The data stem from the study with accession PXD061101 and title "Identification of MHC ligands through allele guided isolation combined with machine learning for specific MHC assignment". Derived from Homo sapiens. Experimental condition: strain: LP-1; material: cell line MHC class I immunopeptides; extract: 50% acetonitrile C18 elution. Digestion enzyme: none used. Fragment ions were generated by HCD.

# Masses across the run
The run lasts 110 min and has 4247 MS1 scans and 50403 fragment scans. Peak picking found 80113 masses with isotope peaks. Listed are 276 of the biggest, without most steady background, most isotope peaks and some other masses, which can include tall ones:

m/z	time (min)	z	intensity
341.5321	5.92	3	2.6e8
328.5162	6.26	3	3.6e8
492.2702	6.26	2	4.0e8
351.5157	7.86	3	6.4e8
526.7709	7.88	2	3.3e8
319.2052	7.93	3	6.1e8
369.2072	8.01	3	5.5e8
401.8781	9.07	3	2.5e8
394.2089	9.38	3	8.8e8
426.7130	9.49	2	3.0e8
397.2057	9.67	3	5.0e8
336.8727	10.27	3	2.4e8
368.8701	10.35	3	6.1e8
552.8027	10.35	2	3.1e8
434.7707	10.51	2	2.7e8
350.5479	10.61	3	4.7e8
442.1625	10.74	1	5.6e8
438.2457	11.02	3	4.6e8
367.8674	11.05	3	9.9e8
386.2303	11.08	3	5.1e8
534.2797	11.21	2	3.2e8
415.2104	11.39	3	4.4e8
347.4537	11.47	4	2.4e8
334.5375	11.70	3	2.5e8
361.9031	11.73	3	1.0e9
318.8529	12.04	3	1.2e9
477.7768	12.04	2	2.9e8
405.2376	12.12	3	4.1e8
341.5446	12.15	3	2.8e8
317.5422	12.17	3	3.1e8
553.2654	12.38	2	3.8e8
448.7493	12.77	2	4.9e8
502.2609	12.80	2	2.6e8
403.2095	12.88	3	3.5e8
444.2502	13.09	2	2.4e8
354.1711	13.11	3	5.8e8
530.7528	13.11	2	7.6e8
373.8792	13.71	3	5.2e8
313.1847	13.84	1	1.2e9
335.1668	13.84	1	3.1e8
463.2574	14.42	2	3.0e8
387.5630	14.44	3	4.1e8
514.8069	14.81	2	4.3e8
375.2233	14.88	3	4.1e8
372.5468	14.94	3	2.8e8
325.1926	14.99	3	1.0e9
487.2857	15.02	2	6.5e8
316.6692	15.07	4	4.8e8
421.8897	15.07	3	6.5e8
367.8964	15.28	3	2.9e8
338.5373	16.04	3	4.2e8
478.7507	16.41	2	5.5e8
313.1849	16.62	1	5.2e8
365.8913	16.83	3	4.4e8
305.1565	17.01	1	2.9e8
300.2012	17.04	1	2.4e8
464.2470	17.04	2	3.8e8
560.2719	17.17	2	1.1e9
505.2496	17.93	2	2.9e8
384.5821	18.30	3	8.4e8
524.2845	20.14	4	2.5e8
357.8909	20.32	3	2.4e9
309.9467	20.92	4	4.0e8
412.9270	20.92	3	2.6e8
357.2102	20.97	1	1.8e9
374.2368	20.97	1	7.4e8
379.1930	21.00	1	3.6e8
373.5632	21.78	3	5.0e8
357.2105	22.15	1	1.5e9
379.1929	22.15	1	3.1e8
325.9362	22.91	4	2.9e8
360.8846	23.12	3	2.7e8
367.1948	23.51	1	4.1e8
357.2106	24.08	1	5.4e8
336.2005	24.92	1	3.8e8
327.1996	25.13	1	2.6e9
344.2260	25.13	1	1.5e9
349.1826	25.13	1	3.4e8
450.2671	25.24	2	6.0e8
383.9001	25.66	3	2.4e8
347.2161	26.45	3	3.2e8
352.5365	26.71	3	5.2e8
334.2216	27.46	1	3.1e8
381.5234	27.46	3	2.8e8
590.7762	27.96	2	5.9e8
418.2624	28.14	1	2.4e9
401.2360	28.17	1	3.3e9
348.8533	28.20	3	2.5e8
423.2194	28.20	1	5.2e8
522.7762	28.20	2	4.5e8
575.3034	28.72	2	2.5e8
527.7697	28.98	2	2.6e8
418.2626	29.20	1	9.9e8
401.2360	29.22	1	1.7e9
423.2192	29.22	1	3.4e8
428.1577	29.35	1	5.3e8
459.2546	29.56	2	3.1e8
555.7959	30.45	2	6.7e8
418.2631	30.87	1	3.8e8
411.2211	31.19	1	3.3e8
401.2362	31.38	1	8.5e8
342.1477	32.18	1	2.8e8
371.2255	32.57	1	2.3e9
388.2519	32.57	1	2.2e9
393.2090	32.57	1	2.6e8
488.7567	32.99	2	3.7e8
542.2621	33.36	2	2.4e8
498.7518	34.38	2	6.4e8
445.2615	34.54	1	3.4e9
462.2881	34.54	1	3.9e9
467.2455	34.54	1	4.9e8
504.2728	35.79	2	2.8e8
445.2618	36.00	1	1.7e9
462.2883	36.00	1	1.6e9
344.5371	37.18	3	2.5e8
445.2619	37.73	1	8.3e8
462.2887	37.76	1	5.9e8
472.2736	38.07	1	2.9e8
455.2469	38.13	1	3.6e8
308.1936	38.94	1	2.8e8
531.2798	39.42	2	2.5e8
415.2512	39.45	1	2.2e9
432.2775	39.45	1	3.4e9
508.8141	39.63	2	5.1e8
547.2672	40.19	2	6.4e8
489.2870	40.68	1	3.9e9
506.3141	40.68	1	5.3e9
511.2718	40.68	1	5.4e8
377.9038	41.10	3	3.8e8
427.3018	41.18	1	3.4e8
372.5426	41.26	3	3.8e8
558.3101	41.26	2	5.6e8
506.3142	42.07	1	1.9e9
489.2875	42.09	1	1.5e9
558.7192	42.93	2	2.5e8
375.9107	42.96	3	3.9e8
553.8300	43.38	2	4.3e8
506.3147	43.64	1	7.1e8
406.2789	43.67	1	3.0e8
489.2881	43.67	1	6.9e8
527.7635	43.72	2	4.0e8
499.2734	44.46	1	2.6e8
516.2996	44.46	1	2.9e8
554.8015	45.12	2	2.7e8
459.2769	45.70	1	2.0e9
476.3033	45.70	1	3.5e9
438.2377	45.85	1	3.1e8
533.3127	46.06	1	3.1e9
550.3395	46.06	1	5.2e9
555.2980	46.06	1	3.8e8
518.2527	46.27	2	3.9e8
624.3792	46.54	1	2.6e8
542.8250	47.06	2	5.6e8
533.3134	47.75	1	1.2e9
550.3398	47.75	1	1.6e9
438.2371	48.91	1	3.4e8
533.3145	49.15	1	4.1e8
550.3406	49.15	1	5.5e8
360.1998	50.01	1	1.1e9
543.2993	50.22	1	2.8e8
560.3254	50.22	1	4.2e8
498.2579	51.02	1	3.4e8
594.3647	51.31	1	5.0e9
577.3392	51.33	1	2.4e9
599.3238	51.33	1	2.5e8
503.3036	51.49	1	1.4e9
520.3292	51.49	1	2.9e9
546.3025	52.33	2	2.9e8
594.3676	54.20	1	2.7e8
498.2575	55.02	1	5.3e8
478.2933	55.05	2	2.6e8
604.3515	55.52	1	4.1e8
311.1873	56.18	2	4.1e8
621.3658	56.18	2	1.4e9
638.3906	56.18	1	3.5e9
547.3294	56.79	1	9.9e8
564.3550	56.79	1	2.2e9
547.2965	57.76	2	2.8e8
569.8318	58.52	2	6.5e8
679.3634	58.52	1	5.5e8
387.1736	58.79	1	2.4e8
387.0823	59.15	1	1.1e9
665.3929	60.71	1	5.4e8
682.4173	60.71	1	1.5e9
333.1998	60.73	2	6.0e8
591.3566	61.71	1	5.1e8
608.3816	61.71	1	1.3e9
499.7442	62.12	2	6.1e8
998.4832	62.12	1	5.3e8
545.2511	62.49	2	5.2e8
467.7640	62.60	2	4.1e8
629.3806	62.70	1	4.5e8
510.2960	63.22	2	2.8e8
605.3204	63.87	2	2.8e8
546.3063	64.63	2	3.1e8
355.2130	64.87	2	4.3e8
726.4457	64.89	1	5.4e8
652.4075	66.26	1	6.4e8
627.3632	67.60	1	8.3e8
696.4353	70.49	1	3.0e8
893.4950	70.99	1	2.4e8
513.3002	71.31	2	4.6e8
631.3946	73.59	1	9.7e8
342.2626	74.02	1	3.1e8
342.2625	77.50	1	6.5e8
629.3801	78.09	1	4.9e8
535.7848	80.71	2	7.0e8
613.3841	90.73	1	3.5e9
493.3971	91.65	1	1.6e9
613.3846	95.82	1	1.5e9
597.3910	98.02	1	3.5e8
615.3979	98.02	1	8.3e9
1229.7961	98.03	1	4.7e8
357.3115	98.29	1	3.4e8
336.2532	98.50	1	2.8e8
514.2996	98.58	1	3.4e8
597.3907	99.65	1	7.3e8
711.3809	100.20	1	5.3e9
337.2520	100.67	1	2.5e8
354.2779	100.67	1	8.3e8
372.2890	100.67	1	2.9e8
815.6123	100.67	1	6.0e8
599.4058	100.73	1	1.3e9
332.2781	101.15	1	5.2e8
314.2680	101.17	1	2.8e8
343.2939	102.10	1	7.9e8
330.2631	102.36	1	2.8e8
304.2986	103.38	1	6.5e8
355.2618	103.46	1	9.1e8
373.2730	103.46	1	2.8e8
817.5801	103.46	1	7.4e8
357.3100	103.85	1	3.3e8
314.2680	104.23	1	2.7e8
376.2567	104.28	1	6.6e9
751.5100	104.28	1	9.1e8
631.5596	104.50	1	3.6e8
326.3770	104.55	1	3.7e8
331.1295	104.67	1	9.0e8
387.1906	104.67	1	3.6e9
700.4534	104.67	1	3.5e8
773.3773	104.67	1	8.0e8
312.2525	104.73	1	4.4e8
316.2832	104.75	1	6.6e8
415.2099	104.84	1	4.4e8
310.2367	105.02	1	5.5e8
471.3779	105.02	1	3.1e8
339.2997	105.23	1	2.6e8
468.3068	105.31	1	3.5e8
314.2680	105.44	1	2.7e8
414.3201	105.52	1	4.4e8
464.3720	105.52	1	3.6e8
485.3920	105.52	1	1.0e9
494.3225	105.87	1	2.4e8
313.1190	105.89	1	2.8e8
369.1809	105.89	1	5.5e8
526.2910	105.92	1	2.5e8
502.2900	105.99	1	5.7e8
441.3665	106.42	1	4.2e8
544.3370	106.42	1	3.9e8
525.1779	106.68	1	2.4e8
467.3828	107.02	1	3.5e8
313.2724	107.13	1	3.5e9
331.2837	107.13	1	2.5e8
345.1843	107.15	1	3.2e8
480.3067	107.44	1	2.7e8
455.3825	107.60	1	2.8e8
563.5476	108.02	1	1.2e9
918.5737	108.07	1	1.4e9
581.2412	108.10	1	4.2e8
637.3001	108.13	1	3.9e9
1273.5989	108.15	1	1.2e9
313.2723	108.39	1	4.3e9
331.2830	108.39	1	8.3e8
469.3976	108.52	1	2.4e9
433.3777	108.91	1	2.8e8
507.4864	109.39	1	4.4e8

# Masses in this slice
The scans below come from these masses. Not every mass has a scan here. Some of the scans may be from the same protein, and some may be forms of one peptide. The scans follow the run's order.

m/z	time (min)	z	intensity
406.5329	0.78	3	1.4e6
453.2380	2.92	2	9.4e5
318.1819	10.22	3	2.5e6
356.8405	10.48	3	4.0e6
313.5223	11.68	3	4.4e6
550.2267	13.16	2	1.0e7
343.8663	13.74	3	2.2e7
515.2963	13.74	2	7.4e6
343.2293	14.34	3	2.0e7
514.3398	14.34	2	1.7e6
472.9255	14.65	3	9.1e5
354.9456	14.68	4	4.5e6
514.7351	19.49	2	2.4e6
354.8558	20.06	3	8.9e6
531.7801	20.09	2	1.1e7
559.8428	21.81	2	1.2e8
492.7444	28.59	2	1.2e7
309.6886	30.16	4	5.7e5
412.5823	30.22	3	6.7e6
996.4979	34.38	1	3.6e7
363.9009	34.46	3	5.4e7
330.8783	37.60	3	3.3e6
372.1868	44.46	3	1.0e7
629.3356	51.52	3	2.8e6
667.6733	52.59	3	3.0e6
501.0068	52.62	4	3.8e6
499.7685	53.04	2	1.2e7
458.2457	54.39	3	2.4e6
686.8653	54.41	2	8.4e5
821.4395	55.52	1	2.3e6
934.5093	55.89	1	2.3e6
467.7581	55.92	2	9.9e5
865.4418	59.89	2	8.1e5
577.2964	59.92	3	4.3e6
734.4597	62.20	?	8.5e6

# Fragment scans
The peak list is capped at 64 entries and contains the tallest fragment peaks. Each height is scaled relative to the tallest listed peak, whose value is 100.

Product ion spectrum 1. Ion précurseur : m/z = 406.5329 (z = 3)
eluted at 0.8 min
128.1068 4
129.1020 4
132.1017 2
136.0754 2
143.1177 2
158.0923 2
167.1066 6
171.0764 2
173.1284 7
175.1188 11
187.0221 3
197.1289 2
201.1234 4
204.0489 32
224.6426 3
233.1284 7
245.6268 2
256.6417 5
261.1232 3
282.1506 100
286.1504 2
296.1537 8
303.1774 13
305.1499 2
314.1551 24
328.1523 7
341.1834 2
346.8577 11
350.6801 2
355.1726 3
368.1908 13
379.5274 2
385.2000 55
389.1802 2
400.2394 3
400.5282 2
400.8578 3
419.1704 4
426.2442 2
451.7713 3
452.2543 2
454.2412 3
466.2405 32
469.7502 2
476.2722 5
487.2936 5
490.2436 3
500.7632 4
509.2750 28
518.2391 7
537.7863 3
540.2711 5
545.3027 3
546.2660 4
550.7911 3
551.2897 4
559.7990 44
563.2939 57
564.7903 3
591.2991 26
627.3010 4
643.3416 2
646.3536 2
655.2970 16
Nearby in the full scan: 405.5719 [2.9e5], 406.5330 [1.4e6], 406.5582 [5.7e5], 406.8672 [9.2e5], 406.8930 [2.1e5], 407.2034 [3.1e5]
Identified fragments: [(175.12, "y1 +R"), (303.18, "y2 +Q"), (466.24, "y3 +Y"), (563.29, "y4 +P"), (282.15, "y4++"), (350.68, "y5++ +H"), (368.19, "y8+++ +M(+15.99)RV"), (419.17, "b3 +DM(+15.99)R"), (518.24, "b4 +V"), (655.30, "b5 +H"), (328.15, "b5++"), (158.09, "y1-NH3"), (286.15, "y2-NH3"), (546.27, "y4-NH3"), (469.75, "y7-NH3++"), (355.17, "b3-CH4SO"), (454.24, "b4-CH4SO"), (591.30, "b5-CH4SO"), (490.24, "a4"), (627.30, "a5"), (385.20, "precursor-CH4SO+++"), (400.53, "precursor-H2O+++"), (400.86, "precursor-NH3+++"), (233.13, "internal PY-CO"), (261.12, "internal PY"), (389.18, "internal PYQ"), (540.27, "internal M(+15.99)RVH"), (136.08, "imm. Y")]
Matches: {"DM(+15.99)RVHPYQR": "99%"}

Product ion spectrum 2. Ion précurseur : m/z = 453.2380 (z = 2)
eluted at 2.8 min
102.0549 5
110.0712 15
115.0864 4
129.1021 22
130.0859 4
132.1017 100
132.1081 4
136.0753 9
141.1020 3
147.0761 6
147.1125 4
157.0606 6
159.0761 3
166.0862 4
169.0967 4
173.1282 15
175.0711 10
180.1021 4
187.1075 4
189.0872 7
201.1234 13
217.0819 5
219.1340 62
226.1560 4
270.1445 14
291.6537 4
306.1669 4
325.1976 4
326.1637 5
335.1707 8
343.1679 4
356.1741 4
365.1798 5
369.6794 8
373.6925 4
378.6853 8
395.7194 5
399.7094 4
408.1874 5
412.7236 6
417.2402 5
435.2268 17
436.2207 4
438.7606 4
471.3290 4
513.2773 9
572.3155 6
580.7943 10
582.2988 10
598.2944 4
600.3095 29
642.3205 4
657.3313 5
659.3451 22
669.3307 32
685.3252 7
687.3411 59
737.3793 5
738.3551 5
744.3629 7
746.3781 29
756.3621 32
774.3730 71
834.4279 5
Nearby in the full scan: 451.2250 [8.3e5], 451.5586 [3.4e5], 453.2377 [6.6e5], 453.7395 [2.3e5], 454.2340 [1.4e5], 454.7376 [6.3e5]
Identified fragments: [(132.10, "y1 +L"), (219.13, "y2 +S"), (306.17, "y3 +S"), (737.38, "y7"), (834.43, "y8 +P"), (169.10, "b2 +AP"), (325.20, "b3 +R"), (513.28, "b5 +TS"), (600.31, "b6 +S"), (687.34, "b7 +S"), (774.37, "b8 +S"), (201.12, "y2-H2O"), (582.30, "b6-H2O"), (291.65, "b6-H2O++"), (669.33, "b7-H2O"), (335.17, "b7-H2O++"), (756.36, "b8-H2O"), (378.69, "b8-H2O++"), (141.10, "a2"), (572.32, "a6"), (659.35, "a7"), (746.38, "a8"), (147.08, "internal SS-CO"), (157.06, "internal SS-H2O"), (175.07, "internal SS"), (189.09, "internal TS")]
Matches: {"APRTSSSSL": "99%"}

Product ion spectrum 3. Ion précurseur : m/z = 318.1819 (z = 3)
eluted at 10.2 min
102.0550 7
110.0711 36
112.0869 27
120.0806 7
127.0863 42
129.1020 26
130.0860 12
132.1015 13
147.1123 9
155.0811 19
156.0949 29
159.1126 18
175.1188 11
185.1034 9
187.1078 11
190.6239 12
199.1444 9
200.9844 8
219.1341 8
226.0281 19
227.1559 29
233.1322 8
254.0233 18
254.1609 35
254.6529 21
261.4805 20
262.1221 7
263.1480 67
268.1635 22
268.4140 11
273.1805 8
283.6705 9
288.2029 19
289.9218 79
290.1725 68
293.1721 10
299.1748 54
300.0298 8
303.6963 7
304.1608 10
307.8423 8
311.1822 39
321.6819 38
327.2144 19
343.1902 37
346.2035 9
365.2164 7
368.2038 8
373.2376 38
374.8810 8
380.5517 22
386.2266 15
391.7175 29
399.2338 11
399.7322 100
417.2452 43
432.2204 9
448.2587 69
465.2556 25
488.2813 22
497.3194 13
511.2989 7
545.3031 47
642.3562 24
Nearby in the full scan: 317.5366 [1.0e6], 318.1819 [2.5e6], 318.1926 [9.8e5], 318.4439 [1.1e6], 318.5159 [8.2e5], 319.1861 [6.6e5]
Identified fragments: [(132.10, "y1 +L"), (288.20, "y2 +R"), (417.25, "y3 +E"), (488.28, "y4 +A"), (545.30, "y5 +G"), (642.36, "y6 +P"), (321.68, "y6++"), (399.73, "y7++ +R"), (448.26, "y8++ +P"), (299.17, "y8+++"), (155.08, "b2 +GP"), (311.18, "b3 +R"), (156.09, "b3++"), (465.26, "b5 +PG"), (233.13, "b5++"), (399.23, "y3-H2O"), (293.17, "b3-H2O"), (127.09, "a2"), (102.06, "imm. E"), (112.09, "imm. R-NH3")]
Matches: {"GPRPGAERL": "99%"}

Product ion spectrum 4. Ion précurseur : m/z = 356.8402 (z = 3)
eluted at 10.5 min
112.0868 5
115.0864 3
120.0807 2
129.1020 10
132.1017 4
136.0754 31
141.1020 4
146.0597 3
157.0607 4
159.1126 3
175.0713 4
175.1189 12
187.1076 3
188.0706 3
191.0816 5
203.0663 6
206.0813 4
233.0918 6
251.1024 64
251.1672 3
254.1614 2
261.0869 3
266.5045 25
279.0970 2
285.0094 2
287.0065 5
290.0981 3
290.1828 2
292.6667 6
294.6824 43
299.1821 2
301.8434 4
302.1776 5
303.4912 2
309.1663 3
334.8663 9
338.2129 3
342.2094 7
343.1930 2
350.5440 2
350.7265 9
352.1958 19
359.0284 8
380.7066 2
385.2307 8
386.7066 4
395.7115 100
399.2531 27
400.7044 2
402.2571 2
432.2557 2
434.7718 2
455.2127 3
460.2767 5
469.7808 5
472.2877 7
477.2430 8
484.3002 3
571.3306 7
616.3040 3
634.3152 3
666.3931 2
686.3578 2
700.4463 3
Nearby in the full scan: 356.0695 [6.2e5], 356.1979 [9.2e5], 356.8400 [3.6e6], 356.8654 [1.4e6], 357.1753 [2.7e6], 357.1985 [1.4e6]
Identified fragments: [(175.12, "y1 +R"), (402.26, "y3 +AR"), (251.17, "y4++ +V"), (294.68, "y5++ +S"), (352.20, "y6++ +D"), (395.71, "y7++ +S"), (477.24, "y8++ +Y"), (279.10, "b2 +DY"), (385.23, "y3-NH3"), (484.30, "y4-NH3"), (571.33, "y5-NH3"), (686.36, "y6-NH3"), (343.19, "y6-H2O++"), (386.71, "y7-H2O++"), (261.09, "b2-H2O"), (251.10, "a2"), (159.11, "internal SV-CO"), (175.07, "internal SD-CO"), (187.11, "internal SV"), (203.07, "internal SD"), (290.10, "internal SDS"), (112.09, "imm. R-NH3"), (136.08, "imm. Y")]
Matches: {"DYSDSVARR": "99%"}

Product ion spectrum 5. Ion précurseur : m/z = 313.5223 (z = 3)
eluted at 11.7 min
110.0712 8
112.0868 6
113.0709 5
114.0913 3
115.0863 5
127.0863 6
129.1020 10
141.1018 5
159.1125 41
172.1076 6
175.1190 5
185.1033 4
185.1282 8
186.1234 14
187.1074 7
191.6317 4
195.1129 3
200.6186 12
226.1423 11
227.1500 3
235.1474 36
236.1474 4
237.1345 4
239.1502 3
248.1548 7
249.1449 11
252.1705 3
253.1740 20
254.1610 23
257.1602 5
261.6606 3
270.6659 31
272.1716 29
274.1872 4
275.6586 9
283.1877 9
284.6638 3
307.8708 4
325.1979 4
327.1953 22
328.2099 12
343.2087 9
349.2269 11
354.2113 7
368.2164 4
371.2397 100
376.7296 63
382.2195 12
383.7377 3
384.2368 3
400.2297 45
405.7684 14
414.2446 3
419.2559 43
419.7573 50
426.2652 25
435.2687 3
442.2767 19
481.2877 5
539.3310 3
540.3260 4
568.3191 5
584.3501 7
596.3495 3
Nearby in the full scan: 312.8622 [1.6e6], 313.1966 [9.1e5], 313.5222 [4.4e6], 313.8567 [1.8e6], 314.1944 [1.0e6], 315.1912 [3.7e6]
Identified fragments: [(400.23, "y4"), (200.62, "y4++"), (249.14, "y5++ +P"), (596.35, "y6 +V"), (426.27, "y8++ +VR"), (187.11, "b2 +SV"), (343.21, "b3 +R"), (172.11, "b3++"), (442.28, "b4 +V"), (539.33, "b5 +P"), (376.73, "b7++ +RG"), (382.22, "y4-H2O"), (325.20, "b3-H2O"), (368.22, "b7-NH3++"), (159.11, "a2"), (112.09, "imm. R-NH3")]
Matches: {"SVRVPRGPA": "99%"}

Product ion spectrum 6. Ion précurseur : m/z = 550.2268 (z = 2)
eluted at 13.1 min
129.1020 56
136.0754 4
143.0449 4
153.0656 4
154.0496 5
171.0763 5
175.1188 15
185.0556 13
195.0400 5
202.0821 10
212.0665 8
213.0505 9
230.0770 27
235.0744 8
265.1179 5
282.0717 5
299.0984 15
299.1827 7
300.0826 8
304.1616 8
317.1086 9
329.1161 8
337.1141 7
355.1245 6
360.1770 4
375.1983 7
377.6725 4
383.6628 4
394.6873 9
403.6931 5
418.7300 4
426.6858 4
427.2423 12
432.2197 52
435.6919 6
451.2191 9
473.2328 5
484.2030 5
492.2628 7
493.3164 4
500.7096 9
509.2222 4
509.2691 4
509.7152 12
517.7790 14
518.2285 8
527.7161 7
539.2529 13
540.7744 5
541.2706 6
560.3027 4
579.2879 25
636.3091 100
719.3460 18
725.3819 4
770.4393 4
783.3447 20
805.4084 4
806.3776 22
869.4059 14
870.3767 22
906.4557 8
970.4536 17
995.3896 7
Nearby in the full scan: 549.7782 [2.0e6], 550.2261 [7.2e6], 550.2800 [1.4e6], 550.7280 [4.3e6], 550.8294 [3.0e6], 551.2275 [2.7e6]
Identified fragments: [(175.12, "y1 +R"), (304.16, "y2 +E"), (375.20, "y3 +A"), (432.22, "y4 +G"), (579.29, "y5 +F"), (636.31, "y6 +G"), (783.34, "y7 +M(+15.99)"), (870.38, "y8 +S"), (435.69, "y8++"), (230.08, "b2 +DN"), (317.11, "b3 +S"), (719.35, "y7-CH4SO"), (383.66, "y7-NH3++"), (806.38, "y8-CH4SO"), (403.69, "y8-CH4SO++"), (426.69, "y8-H2O++"), (484.20, "y9-NH3++"), (212.07, "b2-H2O"), (213.05, "b2-NH3"), (299.10, "b3-H2O"), (300.08, "b3-NH3"), (202.08, "a2"), (518.23, "precursor-CH4SO++"), (235.07, "internal SM(+15.99)")]
Matches: {"DNSM(+15.99)GFGAER": "99%"}
Likely also present: KTSDKPLM(+15.99)Y, charge 2, m/z 549.78; its peaks: y2 329.12, y4 539.25, b5 560.30, b7 770.44, y7 869.41, y8 970.45

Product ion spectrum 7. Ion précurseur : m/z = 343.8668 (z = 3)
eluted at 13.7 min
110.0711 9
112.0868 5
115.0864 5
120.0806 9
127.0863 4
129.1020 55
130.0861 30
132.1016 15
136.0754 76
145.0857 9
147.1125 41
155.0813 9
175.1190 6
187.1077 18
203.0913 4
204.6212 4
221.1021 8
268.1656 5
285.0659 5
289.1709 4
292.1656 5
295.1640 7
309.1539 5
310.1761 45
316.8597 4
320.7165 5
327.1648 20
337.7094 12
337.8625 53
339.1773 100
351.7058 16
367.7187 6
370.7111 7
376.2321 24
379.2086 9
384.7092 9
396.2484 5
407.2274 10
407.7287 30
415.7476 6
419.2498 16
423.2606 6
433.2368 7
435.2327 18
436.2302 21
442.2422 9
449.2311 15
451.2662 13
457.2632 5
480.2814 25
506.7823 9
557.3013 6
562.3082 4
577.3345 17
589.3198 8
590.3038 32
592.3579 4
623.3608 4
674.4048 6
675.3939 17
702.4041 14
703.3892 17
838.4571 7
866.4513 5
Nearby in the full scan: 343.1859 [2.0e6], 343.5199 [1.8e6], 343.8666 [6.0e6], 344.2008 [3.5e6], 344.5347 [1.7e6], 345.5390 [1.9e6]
Identified fragments: [(147.11, "y1 +K"), (310.18, "y2 +Y"), (423.26, "y3 +I"), (480.28, "y4 +G"), (577.33, "y5 +P"), (289.17, "y5++"), (415.75, "y7++ +RP"), (451.27, "y8++ +A"), (442.24, "b8++"), (129.10, "y1-H2O"), (130.09, "y1-NH3"), (292.17, "y2-H2O"), (339.18, "b3-NH3"), (436.23, "b4-NH3"), (589.32, "b6-H2O"), (590.30, "b6-NH3"), (295.16, "b6-H2O++"), (702.40, "b7-H2O"), (703.39, "b7-NH3"), (351.71, "b7-H2O++"), (866.45, "b8-NH3"), (433.24, "b8-H2O++"), (337.86, "precursor-H2O+++"), (127.09, "internal PG-CO"), (155.08, "internal PG"), (268.17, "internal PGI"), (112.09, "imm. R-NH3"), (136.08, "imm. Y")]
Matches: {"QARPPGIYK": "99%"}

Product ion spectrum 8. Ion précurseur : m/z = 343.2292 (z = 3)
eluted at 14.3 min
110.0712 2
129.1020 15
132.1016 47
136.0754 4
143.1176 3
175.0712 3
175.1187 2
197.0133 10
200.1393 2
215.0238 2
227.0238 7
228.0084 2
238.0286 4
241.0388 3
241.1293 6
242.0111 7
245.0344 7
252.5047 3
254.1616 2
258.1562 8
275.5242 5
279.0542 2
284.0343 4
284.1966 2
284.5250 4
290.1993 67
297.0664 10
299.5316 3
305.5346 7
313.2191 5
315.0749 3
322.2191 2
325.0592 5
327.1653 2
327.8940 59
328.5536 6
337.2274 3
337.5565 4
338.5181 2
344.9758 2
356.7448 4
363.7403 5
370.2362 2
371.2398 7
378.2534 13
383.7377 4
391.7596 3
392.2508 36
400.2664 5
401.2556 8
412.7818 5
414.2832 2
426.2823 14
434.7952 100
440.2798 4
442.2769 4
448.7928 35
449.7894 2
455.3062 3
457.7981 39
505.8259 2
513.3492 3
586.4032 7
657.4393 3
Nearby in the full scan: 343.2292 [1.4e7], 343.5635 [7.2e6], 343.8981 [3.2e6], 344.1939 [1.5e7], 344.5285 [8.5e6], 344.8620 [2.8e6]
Identified fragments: [(132.10, "y1 +L"), (586.40, "y5"), (657.44, "y6 +A"), (258.16, "b2 +TR"), (371.24, "b3 +L"), (442.28, "b4 +A"), (363.74, "b6++ +KR"), (392.25, "b7++ +G"), (448.79, "b8++ +I"), (284.20, "y3-H2O"), (455.31, "y8-NH3++"), (241.13, "b2-NH3"), (383.74, "b7-NH3++"), (440.28, "b8-NH3++"), (414.28, "a4"), (337.23, "precursor-H2O+++"), (337.56, "precursor-NH3+++")]
Matches: {"TRLAKRGIL": "99%"}

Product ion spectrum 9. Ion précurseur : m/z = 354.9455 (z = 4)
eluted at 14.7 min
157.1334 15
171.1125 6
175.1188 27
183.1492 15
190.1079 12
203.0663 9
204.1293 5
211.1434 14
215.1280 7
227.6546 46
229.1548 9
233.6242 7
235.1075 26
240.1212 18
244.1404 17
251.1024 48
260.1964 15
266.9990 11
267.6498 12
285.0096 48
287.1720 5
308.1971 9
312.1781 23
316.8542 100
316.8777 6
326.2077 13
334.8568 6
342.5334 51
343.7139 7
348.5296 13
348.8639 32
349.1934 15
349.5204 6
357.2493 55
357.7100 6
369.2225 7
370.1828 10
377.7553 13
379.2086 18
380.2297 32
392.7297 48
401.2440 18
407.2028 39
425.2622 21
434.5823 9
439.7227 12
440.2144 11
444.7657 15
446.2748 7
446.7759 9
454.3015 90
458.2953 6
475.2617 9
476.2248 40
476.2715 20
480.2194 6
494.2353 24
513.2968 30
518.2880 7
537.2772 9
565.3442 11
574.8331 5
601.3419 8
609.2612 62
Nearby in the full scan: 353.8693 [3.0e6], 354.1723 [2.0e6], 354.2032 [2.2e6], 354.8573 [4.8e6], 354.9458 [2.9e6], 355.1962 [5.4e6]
Identified fragments: [(175.12, "y1 +R"), (312.18, "y2 +H"), (425.26, "y3 +I"), (444.77, "y7++"), (513.30, "y8++ +H"), (342.53, "y8+++"), (380.23, "y9+++ +L"), (434.58, "y10+++ +Y"), (440.21, "b7++"), (251.10, "a2")]
Matches: {"DYLHRHGIIHR": "99%"}

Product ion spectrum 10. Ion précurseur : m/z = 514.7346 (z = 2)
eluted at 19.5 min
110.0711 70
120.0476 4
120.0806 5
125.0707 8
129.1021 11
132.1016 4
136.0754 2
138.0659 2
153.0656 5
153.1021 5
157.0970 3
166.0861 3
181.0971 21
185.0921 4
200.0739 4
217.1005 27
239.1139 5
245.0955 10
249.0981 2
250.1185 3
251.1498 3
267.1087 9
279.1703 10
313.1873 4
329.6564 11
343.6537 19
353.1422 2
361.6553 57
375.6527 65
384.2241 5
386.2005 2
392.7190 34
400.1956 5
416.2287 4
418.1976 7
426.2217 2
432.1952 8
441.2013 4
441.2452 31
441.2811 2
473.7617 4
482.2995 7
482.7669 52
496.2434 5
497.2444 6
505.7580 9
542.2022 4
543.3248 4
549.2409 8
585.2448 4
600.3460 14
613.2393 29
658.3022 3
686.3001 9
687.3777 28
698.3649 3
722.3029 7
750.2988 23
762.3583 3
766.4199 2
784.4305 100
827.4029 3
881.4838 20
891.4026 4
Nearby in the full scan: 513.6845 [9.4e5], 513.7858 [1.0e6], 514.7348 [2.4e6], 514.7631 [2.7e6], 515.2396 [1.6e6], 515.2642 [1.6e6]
Identified fragments: [(166.09, "y1 +F"), (279.17, "y2 +I"), (416.23, "y3 +H"), (762.36, "y6 +M(+15.99)QA"), (891.40, "y7 +E"), (267.11, "b2 +HE"), (542.20, "b4 +M(+15.99)Q"), (613.24, "b5 +A"), (750.30, "b6 +H"), (375.65, "b6++"), (432.20, "b7++ +I"), (698.36, "y6-CH4SO"), (827.40, "y7-CH4SO"), (249.10, "b2-H2O"), (549.24, "b5-CH4SO"), (686.30, "b6-CH4SO"), (239.11, "a2"), (585.24, "a5"), (722.30, "a6"), (110.07, "imm. H"), (120.08, "imm. F")]
Matches: {"HEM(+15.99)QAHIF": "99%"}

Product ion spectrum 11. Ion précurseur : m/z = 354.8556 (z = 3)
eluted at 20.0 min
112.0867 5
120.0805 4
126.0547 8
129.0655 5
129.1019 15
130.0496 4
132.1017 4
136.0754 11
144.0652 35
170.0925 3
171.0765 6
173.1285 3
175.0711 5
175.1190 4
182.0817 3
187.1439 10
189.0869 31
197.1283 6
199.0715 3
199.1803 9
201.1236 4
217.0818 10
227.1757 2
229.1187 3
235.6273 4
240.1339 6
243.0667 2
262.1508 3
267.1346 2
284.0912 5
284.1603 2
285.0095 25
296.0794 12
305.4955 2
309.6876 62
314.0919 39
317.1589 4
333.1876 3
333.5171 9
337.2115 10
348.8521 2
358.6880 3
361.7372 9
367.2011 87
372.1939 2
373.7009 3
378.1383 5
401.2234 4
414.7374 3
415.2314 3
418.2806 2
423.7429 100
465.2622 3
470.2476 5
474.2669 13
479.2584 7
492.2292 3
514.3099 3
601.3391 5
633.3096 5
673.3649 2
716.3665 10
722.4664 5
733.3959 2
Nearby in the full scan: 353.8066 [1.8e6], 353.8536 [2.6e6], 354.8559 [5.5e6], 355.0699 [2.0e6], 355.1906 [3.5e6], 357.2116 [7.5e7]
Identified fragments: [(175.12, "y1 +R"), (262.15, "y2 +S"), (309.69, "y5++ +SLR"), (733.40, "y6 +D"), (367.20, "y6++"), (423.74, "y7++ +I"), (474.27, "y8++ +T"), (217.08, "b2 +DT"), (401.22, "y3-NH3"), (514.31, "y4-NH3"), (601.34, "y5-NH3"), (716.37, "y6-NH3"), (358.69, "y6-NH3++"), (414.74, "y7-H2O++"), (415.23, "y7-NH3++"), (465.26, "y8-H2O++"), (199.07, "b2-H2O"), (189.09, "a2"), (348.85, "precursor-H2O+++"), (173.13, "internal SL-CO"), (201.12, "internal SL"), (229.12, "internal ID"), (112.09, "imm. R-NH3")]
Matches: {"DTIDSLRSR": "99%"}

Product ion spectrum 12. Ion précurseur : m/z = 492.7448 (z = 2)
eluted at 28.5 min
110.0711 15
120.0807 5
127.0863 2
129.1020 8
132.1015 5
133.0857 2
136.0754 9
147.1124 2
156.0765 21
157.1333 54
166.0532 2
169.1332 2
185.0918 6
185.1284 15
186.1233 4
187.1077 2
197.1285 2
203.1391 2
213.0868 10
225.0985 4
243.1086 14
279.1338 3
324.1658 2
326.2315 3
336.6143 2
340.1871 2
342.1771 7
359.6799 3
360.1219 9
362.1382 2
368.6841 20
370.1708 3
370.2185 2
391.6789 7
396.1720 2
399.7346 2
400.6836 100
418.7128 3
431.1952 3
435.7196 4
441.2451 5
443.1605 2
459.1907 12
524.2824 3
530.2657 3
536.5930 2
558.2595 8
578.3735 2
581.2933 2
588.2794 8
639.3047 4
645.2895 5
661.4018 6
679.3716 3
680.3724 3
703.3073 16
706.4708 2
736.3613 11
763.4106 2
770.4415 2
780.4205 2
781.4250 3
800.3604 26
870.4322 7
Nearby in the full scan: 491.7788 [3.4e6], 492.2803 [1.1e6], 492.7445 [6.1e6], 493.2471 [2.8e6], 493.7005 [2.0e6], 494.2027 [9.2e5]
Identified fragments: [(156.08, "y1 +H"), (243.11, "y2 +S"), (342.18, "y3 +V"), (441.25, "y4 +V"), (588.28, "y5 +M(+15.99)"), (703.31, "y6 +D"), (800.36, "y7 +P"), (400.68, "y7++"), (185.13, "b2 +AL"), (225.10, "y2-H2O"), (324.17, "y3-H2O"), (524.28, "y5-CH4SO"), (639.30, "y6-CH4SO"), (736.36, "y7-CH4SO"), (368.68, "y7-CH4SO++"), (391.68, "y7-H2O++"), (157.13, "a2"), (185.09, "internal PD-CO"), (187.11, "internal VS"), (213.09, "internal PD"), (360.12, "internal PDM(+15.99)"), (362.14, "internal DM(+15.99)V"), (459.19, "internal PDM(+15.99)V"), (558.26, "internal PDM(+15.99)VV"), (645.29, "internal PDM(+15.99)VVS"), (110.07, "imm. H")]
Matches: {"ALPDM(+15.99)VVSH": "99%"}

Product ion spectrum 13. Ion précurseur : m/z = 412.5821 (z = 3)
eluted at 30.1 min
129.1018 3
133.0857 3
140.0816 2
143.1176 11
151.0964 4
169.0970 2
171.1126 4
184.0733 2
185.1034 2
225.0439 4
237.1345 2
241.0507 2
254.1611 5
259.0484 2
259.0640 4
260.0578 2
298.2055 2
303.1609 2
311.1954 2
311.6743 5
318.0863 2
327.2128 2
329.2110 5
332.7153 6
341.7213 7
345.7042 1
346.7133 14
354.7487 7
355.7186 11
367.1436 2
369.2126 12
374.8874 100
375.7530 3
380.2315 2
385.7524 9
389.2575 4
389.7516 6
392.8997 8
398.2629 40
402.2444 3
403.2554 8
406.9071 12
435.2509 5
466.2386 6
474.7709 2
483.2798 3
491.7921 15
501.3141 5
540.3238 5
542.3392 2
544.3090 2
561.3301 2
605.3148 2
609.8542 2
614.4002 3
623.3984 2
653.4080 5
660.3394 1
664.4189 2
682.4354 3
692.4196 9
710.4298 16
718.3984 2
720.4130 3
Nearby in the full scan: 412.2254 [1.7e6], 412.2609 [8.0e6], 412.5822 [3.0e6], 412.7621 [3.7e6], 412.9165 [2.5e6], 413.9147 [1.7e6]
Identified fragments: [(402.24, "y3 +NRL"), (501.31, "y4 +V"), (614.40, "y5 +L"), (385.75, "y6++ +R"), (491.79, "y8++ +PD"), (380.23, "y9+++ +R"), (254.16, "b2 +PR"), (466.24, "b4 +PD"), (311.67, "b5++ +R"), (474.77, "b8++ +LVN"), (483.28, "y8-NH3++"), (561.33, "y9-NH3++"), (237.13, "b2-NH3"), (605.31, "b5-NH3"), (303.16, "b5-NH3++"), (718.40, "b6-NH3"), (544.31, "b9-NH3++"), (406.91, "precursor-NH3+++")]
Matches: {"PRPDRLVNRL": "99%"}

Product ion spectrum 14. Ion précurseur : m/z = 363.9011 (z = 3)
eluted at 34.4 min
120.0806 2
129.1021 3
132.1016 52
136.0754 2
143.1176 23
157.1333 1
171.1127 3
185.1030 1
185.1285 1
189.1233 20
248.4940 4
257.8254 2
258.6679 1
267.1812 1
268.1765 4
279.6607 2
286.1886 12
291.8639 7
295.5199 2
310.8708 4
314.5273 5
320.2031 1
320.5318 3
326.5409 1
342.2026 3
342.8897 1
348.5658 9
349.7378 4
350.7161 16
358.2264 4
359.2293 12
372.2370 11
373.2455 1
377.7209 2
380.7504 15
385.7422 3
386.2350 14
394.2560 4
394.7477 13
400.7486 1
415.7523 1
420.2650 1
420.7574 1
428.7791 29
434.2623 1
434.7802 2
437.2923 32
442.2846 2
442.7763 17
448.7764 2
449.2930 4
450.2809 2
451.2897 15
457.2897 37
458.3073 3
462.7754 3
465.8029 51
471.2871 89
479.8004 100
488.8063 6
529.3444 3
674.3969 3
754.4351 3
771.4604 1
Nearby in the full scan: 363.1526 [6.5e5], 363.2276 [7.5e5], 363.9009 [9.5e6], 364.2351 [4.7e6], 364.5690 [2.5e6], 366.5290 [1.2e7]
Identified fragments: [(132.10, "y1 +L"), (189.12, "y2 +G"), (373.25, "y4 +AL"), (529.34, "y5 +R"), (359.23, "b5++"), (394.75, "b6++ +A"), (451.29, "b7++ +L"), (479.80, "b8++ +G"), (171.11, "y2-H2O"), (268.18, "b2-NH3"), (350.72, "b5-NH3++"), (771.46, "b6-NH3"), (385.74, "b6-H2O++"), (386.24, "b6-NH3++"), (442.28, "b7-H2O++"), (442.78, "b7-NH3++"), (471.29, "b8-NH3++"), (358.23, "precursor-NH3+++"), (157.13, "internal AL-CO"), (185.13, "internal AL"), (136.08, "imm. Y")]
Matches: {"KRYLRALGL": "99%"}

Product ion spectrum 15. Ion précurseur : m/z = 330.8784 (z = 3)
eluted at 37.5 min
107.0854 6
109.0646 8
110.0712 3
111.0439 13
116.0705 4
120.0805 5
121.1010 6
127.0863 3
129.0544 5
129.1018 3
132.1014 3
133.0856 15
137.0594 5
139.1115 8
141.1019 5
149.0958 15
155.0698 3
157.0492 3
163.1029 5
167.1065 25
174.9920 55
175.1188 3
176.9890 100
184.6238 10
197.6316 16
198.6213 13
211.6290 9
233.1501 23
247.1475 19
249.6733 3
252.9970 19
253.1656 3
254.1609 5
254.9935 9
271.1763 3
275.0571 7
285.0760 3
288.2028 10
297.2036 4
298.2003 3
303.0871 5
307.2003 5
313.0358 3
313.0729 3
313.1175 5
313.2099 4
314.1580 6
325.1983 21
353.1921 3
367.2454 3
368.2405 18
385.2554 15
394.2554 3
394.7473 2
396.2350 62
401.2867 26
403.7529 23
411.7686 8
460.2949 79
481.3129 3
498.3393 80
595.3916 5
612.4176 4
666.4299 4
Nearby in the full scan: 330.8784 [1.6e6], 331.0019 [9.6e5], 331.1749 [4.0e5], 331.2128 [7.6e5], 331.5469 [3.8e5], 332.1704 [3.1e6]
Identified fragments: [(116.07, "y1 +P"), (385.26, "y3 +RL"), (498.34, "y4 +L"), (249.67, "y4++"), (595.39, "y5 +P"), (298.20, "y5++"), (666.43, "y6 +A"), (411.77, "y7++ +R"), (460.29, "y8++ +P"), (307.20, "y8+++"), (325.20, "b3 +APR"), (163.10, "b3++"), (396.24, "b4 +A"), (198.62, "b4++"), (247.15, "b5++ +P"), (367.25, "y3-H2O"), (481.31, "y4-NH3"), (141.10, "a2"), (297.20, "a3"), (368.24, "a4")]
Matches: {"APRAPLRLP": "55%", "APARPLRLP": "20%", "another sequence or form": "25%"}
Two adjacent residues could be the other way round.

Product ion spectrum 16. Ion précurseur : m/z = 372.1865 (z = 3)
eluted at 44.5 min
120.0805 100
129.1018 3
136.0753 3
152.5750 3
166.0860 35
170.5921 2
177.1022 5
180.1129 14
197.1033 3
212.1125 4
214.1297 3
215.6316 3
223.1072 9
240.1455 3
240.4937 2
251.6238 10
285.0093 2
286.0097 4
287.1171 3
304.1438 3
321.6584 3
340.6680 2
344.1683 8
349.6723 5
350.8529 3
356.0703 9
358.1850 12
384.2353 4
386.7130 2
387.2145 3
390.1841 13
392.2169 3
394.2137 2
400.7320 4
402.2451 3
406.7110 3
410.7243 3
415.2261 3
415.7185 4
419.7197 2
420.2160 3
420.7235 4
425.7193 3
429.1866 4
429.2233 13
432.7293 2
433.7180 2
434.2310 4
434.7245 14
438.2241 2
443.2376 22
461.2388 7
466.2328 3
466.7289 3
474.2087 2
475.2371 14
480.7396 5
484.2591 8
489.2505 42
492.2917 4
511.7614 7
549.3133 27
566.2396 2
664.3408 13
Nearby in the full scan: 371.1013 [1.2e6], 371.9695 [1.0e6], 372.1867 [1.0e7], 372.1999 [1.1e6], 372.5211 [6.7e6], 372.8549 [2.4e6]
Identified fragments: [(166.09, "y1 +F"), (223.11, "y2 +G"), (492.29, "y4 +RL"), (549.31, "y5 +G"), (664.34, "y6 +D"), (484.26, "y8++ +RF"), (304.14, "b2 +M(+15.99)R"), (152.58, "b2++"), (566.24, "b4 +FD"), (390.18, "b6++ +GR"), (475.24, "b8++ +LG"), (240.15, "b2-CH4SO"), (287.12, "b2-NH3"), (387.21, "b3-CH4SO"), (466.23, "b8-H2O++"), (350.85, "precursor-CH4SO+++"), (214.13, "internal GR"), (384.24, "internal GRLG"), (120.08, "imm. F")]
Matches: {"M(+15.99)RFDGRLGF": "99%"}

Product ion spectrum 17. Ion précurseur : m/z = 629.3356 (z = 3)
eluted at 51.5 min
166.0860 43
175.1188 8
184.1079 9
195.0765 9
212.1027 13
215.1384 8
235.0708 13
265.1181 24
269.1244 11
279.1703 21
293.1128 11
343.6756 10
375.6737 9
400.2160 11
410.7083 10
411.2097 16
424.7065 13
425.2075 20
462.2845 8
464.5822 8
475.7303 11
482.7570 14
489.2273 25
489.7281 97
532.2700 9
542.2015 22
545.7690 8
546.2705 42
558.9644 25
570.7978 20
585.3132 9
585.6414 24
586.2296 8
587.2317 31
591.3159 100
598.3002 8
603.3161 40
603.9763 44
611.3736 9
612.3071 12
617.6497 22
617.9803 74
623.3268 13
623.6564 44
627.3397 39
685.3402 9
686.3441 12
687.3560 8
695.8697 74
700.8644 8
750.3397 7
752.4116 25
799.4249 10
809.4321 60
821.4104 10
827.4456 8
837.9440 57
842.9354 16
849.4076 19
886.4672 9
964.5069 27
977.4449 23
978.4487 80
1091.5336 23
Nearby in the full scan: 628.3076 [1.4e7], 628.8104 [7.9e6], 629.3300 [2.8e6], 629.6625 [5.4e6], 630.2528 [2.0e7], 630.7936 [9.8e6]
Identified fragments: [(175.12, "y1 +R"), (570.80, "y9++"), (627.34, "y10++ +L"), (695.87, "y11++ +H"), (752.41, "y12++ +L"), (809.43, "y13++ +N"), (837.94, "y14++ +G"), (558.96, "y14+++"), (886.47, "y15++ +P"), (591.32, "y15+++"), (212.10, "b2 +NP"), (269.12, "b3 +G"), (687.36, "y11-NH3++"), (195.08, "b2-NH3"), (184.11, "a2"), (623.33, "precursor-H2O+++"), (623.66, "precursor-NH3+++")]
Matches: {"NPGNLHLFINAYNSRR": "90%"}

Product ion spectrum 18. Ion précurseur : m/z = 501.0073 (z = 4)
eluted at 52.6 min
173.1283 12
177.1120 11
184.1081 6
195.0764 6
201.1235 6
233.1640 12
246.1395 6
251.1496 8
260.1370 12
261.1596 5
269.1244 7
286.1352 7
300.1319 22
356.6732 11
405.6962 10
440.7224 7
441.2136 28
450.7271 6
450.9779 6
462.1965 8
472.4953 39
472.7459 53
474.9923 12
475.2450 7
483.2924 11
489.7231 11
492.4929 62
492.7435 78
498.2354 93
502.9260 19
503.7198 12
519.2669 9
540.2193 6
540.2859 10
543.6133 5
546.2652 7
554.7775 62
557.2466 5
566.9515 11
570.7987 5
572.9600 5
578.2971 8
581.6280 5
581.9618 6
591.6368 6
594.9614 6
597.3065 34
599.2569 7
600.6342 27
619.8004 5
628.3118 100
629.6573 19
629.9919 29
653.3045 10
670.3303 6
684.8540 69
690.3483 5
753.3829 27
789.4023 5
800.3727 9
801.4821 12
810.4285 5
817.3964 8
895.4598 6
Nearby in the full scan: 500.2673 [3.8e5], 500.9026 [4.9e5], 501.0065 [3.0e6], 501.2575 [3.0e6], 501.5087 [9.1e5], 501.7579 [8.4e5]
Relative to scan 17, this peptide measures about 115.02 Da heavier. Shared peaks include that scan's b3. Moved by the same mass, divided by the ion's charge: scan 17's y9++ to 628.31 (y10++ here), y10++ to 684.85 (y11++ here), y11++ to 753.38 (y12++ here), y14++ to 895.46 (y15++ here), y14+++ to 597.31 (y15+++ here).
Identified fragments: [(405.70, "y6++"), (441.21, "y7++ +A"), (498.24, "y8++ +N"), (554.78, "y9++ +I"), (628.31, "y10++ +F"), (684.85, "y11++ +L"), (753.38, "y12++ +H"), (540.29, "y13+++ +L"), (578.30, "y14+++ +N"), (895.46, "y15++ +G"), (597.31, "y15+++"), (629.66, "y16+++ +P"), (472.50, "y16++++"), (269.12, "b3 +NPG"), (489.72, "y8-NH3++"), (546.27, "y9-NH3++"), (619.80, "y10-NH3++"), (195.08, "b2-NH3"), (184.11, "a2"), (233.16, "internal LF-CO"), (251.15, "internal LH"), (261.16, "internal LF"), (519.27, "internal PGNLH"), (472.75, "y16++++ iso1"), (629.99, "y16+++ iso1")]
Matches: {"NPGNLHLFINAYNSRRD": "99%"}

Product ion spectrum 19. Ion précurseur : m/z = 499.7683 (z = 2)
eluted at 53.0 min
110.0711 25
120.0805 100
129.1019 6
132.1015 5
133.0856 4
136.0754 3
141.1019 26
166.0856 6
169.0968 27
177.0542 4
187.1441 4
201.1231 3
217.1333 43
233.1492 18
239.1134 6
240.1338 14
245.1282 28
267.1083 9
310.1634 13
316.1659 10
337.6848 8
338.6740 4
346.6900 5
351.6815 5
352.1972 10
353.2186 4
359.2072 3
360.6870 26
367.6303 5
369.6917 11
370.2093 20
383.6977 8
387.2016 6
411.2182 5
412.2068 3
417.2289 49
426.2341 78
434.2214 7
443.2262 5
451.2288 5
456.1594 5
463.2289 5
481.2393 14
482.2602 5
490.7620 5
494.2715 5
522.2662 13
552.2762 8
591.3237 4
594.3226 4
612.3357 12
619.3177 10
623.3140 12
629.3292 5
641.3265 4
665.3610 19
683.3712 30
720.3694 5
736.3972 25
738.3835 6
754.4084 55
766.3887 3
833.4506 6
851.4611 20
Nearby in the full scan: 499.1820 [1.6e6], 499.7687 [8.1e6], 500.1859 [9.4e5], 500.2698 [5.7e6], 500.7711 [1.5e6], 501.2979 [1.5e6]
Identified fragments: [(132.10, "y1 +I"), (233.15, "y2 +T"), (370.21, "y3 +H"), (612.34, "y5 +IE"), (683.37, "y6 +A"), (754.41, "y7 +A"), (851.46, "y8 +P"), (426.23, "y8++"), (245.13, "b2 +FP"), (316.17, "b3 +A"), (387.20, "b4 +A"), (629.33, "b6 +IE"), (766.39, "b7 +H"), (383.70, "b7++"), (434.22, "b8++ +T"), (352.20, "y3-H2O"), (481.24, "y4-H2O"), (594.32, "y5-H2O"), (665.36, "y6-H2O"), (736.40, "y7-H2O"), (833.45, "y8-H2O"), (417.23, "y8-H2O++"), (217.13, "a2"), (359.21, "a4"), (490.76, "precursor-H2O++"), (141.10, "internal PA-CO"), (169.10, "internal PA"), (239.11, "internal HT"), (240.13, "internal PAA"), (267.11, "internal EH"), (353.22, "internal PAAI"), (451.23, "internal AIEH"), (482.26, "internal PAAIE"), (619.32, "internal PAAIEH"), (110.07, "imm. H"), (120.08, "imm. F")]
Matches: {"FPAAIEHTI": "99%"}

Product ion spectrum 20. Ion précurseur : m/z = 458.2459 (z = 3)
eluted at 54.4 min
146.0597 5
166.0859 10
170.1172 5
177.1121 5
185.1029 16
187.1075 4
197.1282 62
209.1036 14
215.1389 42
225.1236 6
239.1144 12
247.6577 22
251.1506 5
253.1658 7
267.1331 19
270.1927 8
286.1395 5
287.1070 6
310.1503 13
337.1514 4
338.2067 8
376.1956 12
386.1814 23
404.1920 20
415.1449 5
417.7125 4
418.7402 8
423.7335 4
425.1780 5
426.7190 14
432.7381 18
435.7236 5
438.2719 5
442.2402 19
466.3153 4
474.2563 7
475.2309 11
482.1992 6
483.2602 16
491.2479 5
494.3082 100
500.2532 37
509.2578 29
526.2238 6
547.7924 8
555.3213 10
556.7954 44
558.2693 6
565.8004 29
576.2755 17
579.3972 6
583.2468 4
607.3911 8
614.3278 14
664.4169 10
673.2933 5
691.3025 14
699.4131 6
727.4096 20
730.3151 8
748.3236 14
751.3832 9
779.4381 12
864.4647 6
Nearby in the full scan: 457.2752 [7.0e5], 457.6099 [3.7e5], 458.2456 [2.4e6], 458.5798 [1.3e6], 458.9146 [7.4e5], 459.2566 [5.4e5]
Identified fragments: [(166.09, "y1 +F"), (267.13, "y2 +T"), (404.19, "y3 +H"), (475.23, "y4 +A"), (576.28, "y5 +T"), (691.30, "y6 +D"), (748.32, "y7 +G"), (509.26, "y9++ +RL"), (565.80, "y10++ +I"), (386.18, "y3-H2O"), (558.27, "y5-H2O"), (673.29, "y6-H2O"), (337.15, "y6-H2O++"), (730.32, "y7-H2O"), (500.25, "y9-H2O++"), (556.80, "y10-H2O++"), (225.12, "b2-H2O"), (338.21, "b3-H2O"), (494.31, "b4-H2O"), (247.66, "b4-H2O++"), (607.39, "b5-H2O"), (664.42, "b6-H2O"), (779.44, "b7-H2O"), (215.14, "a2"), (209.10, "internal AH"), (239.11, "internal HT"), (270.19, "internal IR"), (286.14, "internal LGD"), (310.15, "internal TAH"), (425.18, "internal DTAH"), (442.24, "internal RLGD")]
Matches: {"EIIRLGDTAHTF": "99%"}

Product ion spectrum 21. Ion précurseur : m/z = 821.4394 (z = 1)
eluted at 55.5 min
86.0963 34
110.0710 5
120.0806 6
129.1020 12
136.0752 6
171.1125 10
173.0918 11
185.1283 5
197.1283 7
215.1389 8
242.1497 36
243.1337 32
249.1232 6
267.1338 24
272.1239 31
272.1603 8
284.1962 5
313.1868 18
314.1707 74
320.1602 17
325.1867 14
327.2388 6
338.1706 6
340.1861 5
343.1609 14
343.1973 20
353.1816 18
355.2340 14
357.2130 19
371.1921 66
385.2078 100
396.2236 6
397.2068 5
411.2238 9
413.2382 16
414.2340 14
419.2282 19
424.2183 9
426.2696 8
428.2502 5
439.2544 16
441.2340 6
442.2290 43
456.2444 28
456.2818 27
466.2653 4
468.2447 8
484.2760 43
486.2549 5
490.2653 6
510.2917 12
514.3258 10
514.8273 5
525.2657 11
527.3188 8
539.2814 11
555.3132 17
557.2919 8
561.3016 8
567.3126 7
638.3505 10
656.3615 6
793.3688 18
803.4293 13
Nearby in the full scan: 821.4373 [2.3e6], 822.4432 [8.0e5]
Identified fragments: [(267.13, "y2 +TF"), (338.17, "y3 +A"), (243.13, "b2 +IE"), (314.17, "b3 +A"), (385.21, "b4 +A"), (484.28, "b5 +V"), (555.31, "b6 +A"), (656.36, "b7 +T"), (249.12, "y2-H2O"), (320.16, "y3-H2O"), (419.23, "y4-H2O"), (490.27, "y5-H2O"), (561.30, "y6-H2O"), (466.27, "b5-H2O"), (638.35, "b7-H2O"), (215.14, "a2"), (357.21, "a4"), (456.28, "a5"), (527.32, "a6"), (803.43, "precursor-H2O"), (242.15, "internal AAV"), (272.12, "internal EAA"), (272.16, "internal VAT"), (313.19, "internal AAVA"), (343.20, "internal AVAT"), (371.19, "internal EAAV"), (86.10, "imm. L/I"), (120.08, "imm. F")]
Matches: {"IEAAVATF": "95%"}

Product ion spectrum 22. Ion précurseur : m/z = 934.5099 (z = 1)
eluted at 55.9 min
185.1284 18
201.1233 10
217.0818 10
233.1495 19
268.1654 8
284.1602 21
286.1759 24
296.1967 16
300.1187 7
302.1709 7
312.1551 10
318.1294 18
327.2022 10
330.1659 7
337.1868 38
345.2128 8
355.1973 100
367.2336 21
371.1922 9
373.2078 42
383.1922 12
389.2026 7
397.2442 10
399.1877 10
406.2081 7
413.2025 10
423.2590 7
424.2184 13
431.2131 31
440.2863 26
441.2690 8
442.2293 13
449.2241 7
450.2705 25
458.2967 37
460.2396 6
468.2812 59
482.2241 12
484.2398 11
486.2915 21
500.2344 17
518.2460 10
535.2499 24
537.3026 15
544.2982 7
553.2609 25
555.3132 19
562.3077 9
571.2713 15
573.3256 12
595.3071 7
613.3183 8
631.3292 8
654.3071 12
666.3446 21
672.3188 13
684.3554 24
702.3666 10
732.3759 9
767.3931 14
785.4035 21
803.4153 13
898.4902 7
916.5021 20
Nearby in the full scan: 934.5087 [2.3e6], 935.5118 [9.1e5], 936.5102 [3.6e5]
Identified fragments: [(233.15, "y2 +TL"), (449.22, "y4 +SE"), (562.31, "y5 +I"), (185.13, "b2 +LA"), (286.18, "b3 +T"), (373.21, "b4 +S"), (486.29, "b5 +I"), (573.33, "b6 +S"), (702.37, "b7 +E"), (803.42, "b8 +T"), (431.21, "y4-H2O"), (544.30, "y5-H2O"), (631.33, "y6-H2O"), (732.38, "y7-H2O"), (355.20, "b4-H2O"), (468.28, "b5-H2O"), (555.31, "b6-H2O"), (684.36, "b7-H2O"), (785.40, "b8-H2O"), (345.21, "a4"), (458.30, "a5"), (916.50, "precursor-H2O"), (201.12, "internal SI"), (217.08, "internal SE"), (284.16, "internal TSI-H2O"), (300.12, "internal SET-H2O"), (302.17, "internal TSI"), (312.16, "internal ISE-H2O"), (318.13, "internal SET"), (330.17, "internal ISE"), (389.20, "internal TSIS")]
Matches: {"LATSISETL": "99%"}

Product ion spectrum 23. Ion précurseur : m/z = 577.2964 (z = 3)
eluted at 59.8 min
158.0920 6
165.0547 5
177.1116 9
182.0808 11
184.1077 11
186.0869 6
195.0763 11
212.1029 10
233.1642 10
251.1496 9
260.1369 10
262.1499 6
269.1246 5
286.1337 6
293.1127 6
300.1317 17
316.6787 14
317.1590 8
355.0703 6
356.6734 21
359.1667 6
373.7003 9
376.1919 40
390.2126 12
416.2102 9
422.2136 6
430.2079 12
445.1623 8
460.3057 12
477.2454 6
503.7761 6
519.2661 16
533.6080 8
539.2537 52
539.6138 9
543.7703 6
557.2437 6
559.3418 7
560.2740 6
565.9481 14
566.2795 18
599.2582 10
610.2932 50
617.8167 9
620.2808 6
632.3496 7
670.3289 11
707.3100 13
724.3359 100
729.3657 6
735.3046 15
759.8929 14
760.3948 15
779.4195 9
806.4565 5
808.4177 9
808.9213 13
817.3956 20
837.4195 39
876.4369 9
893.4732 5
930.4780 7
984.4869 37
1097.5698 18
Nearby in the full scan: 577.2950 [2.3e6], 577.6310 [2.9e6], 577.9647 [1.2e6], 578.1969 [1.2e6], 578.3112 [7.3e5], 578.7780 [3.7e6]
Compared with scan 17, the neutral mass is about 156.12 Da lighter. Recurring here: scan 17's b2 and b3. Shifted by that mass, divided by the ion's charge: that scan's y11++ to 617.82 (y10++ here), y14++ to 759.89 (y13++ here), y15++ to 808.42 (y14++ here).
Identified fragments: [(262.15, "y2 +SR"), (376.19, "y3 +N"), (539.25, "y4 +Y"), (610.29, "y5 +A"), (724.34, "y6 +N"), (837.42, "y7 +I"), (984.49, "y8 +F"), (1097.57, "y9 +L"), (617.82, "y10++ +H"), (759.89, "y13++ +GNL"), (808.42, "y14++ +P"), (212.10, "b2 +NP"), (269.12, "b3 +G"), (317.16, "b6++ +NLH"), (373.70, "b7++ +L"), (503.78, "b9++ +FI"), (158.09, "y1-NH3"), (359.17, "y3-NH3"), (707.31, "y6-NH3"), (195.08, "b2-NH3"), (729.37, "b7-NH3"), (876.44, "b8-NH3"), (184.11, "a2"), (186.09, "internal NA"), (251.15, "internal LH"), (422.21, "internal GNLH"), (519.27, "internal PGNLH"), (632.35, "internal PGNLHL"), (760.39, "y13++ iso1"), (808.92, "y14++ iso1")]
Matches: {"NPGNLHLFINAYNSR": "99%"}

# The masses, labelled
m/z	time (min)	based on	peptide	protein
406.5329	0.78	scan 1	DM(+15.99)RVHPYQR	QKI
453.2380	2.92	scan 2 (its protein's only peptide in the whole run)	APRTSSSSL	ZDHHC8 (rests on one peptide)
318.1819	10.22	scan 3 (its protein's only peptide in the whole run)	GPRPGAERL	SARM1 (rests on one peptide)
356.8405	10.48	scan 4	DYSDSVARR	TAPT1
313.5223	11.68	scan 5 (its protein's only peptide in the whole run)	SVRVPRGPA	ALK (rests on one peptide)
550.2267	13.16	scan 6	DNSM(+15.99)GFGAER	CSDE1
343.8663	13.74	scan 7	QARPPGIYK	RNGTT
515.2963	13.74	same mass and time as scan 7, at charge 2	QARPPGIYK	RNGTT
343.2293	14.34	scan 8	TRLAKRGIL	PQBP1
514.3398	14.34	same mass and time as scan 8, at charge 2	TRLAKRGIL	PQBP1
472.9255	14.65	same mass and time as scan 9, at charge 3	DYLHRHGIIHR	MASTL
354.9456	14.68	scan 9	DYLHRHGIIHR	MASTL
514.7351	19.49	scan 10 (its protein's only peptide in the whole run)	HEM(+15.99)QAHIF	AMPD1 (rests on one peptide)
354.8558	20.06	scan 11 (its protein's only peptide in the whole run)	DTIDSLRSR	SAMD1 (rests on one peptide)
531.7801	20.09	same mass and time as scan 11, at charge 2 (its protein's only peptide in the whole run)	DTIDSLRSR	SAMD1 (rests on one peptide)
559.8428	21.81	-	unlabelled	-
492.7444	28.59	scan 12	ALPDM(+15.99)VVSH	NDRG1
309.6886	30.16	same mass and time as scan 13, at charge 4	PRPDRLVNRL	CSDE1
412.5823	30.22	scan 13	PRPDRLVNRL	CSDE1
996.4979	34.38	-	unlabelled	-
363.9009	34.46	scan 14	KRYLRALGL	TBL3
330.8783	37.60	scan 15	APRAPLRLP (uncertain)	-
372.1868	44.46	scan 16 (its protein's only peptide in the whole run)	M(+15.99)RFDGRLGF	NUDT16 (rests on one peptide)
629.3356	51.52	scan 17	NPGNLHLFINAYNSRR	NDRG1
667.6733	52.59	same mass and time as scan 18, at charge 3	NPGNLHLFINAYNSRRD	NDRG1
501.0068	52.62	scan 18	NPGNLHLFINAYNSRRD	NDRG1
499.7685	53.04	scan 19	FPAAIEHTI	UBA6
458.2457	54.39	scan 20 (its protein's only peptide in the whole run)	EIIRLGDTAHTF	CEP95 (rests on one peptide)
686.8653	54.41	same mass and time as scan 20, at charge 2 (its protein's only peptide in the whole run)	EIIRLGDTAHTF	CEP95 (rests on one peptide)
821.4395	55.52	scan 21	IEAAVATF	RNGTT
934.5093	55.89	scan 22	LATSISETL	UBA6
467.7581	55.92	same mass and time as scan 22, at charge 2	LATSISETL	UBA6
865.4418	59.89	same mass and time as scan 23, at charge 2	NPGNLHLFINAYNSR	NDRG1
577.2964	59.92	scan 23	NPGNLHLFINAYNSR	NDRG1
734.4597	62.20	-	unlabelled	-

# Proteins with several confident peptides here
- Scans 6 and 13: 2 peptides of Cold shock domain-containing protein E1 (CSDE1, O75534). These scans cover residues 748-757 and 780-789 of its 798 residues.
- Scans 7 and 21: 2 peptides of mRNA-capping enzyme (RNGTT, O60942). These scans cover residues 149-156 and 158-166 of its 597 residues.
- Scans 12, 17, 18 and 23: 4 peptides of Protein NDRG1 (NDRG1, Q92597). These scans cover residues 186-194 and 220-236 of its 394 residues.
- Scans 19 and 22: 2 peptides of Ubiquitin-like modifier-activating enzyme 6 (UBA6, A0AVT1). These scans cover residues 357-365 and 630-638 of its 1052 residues.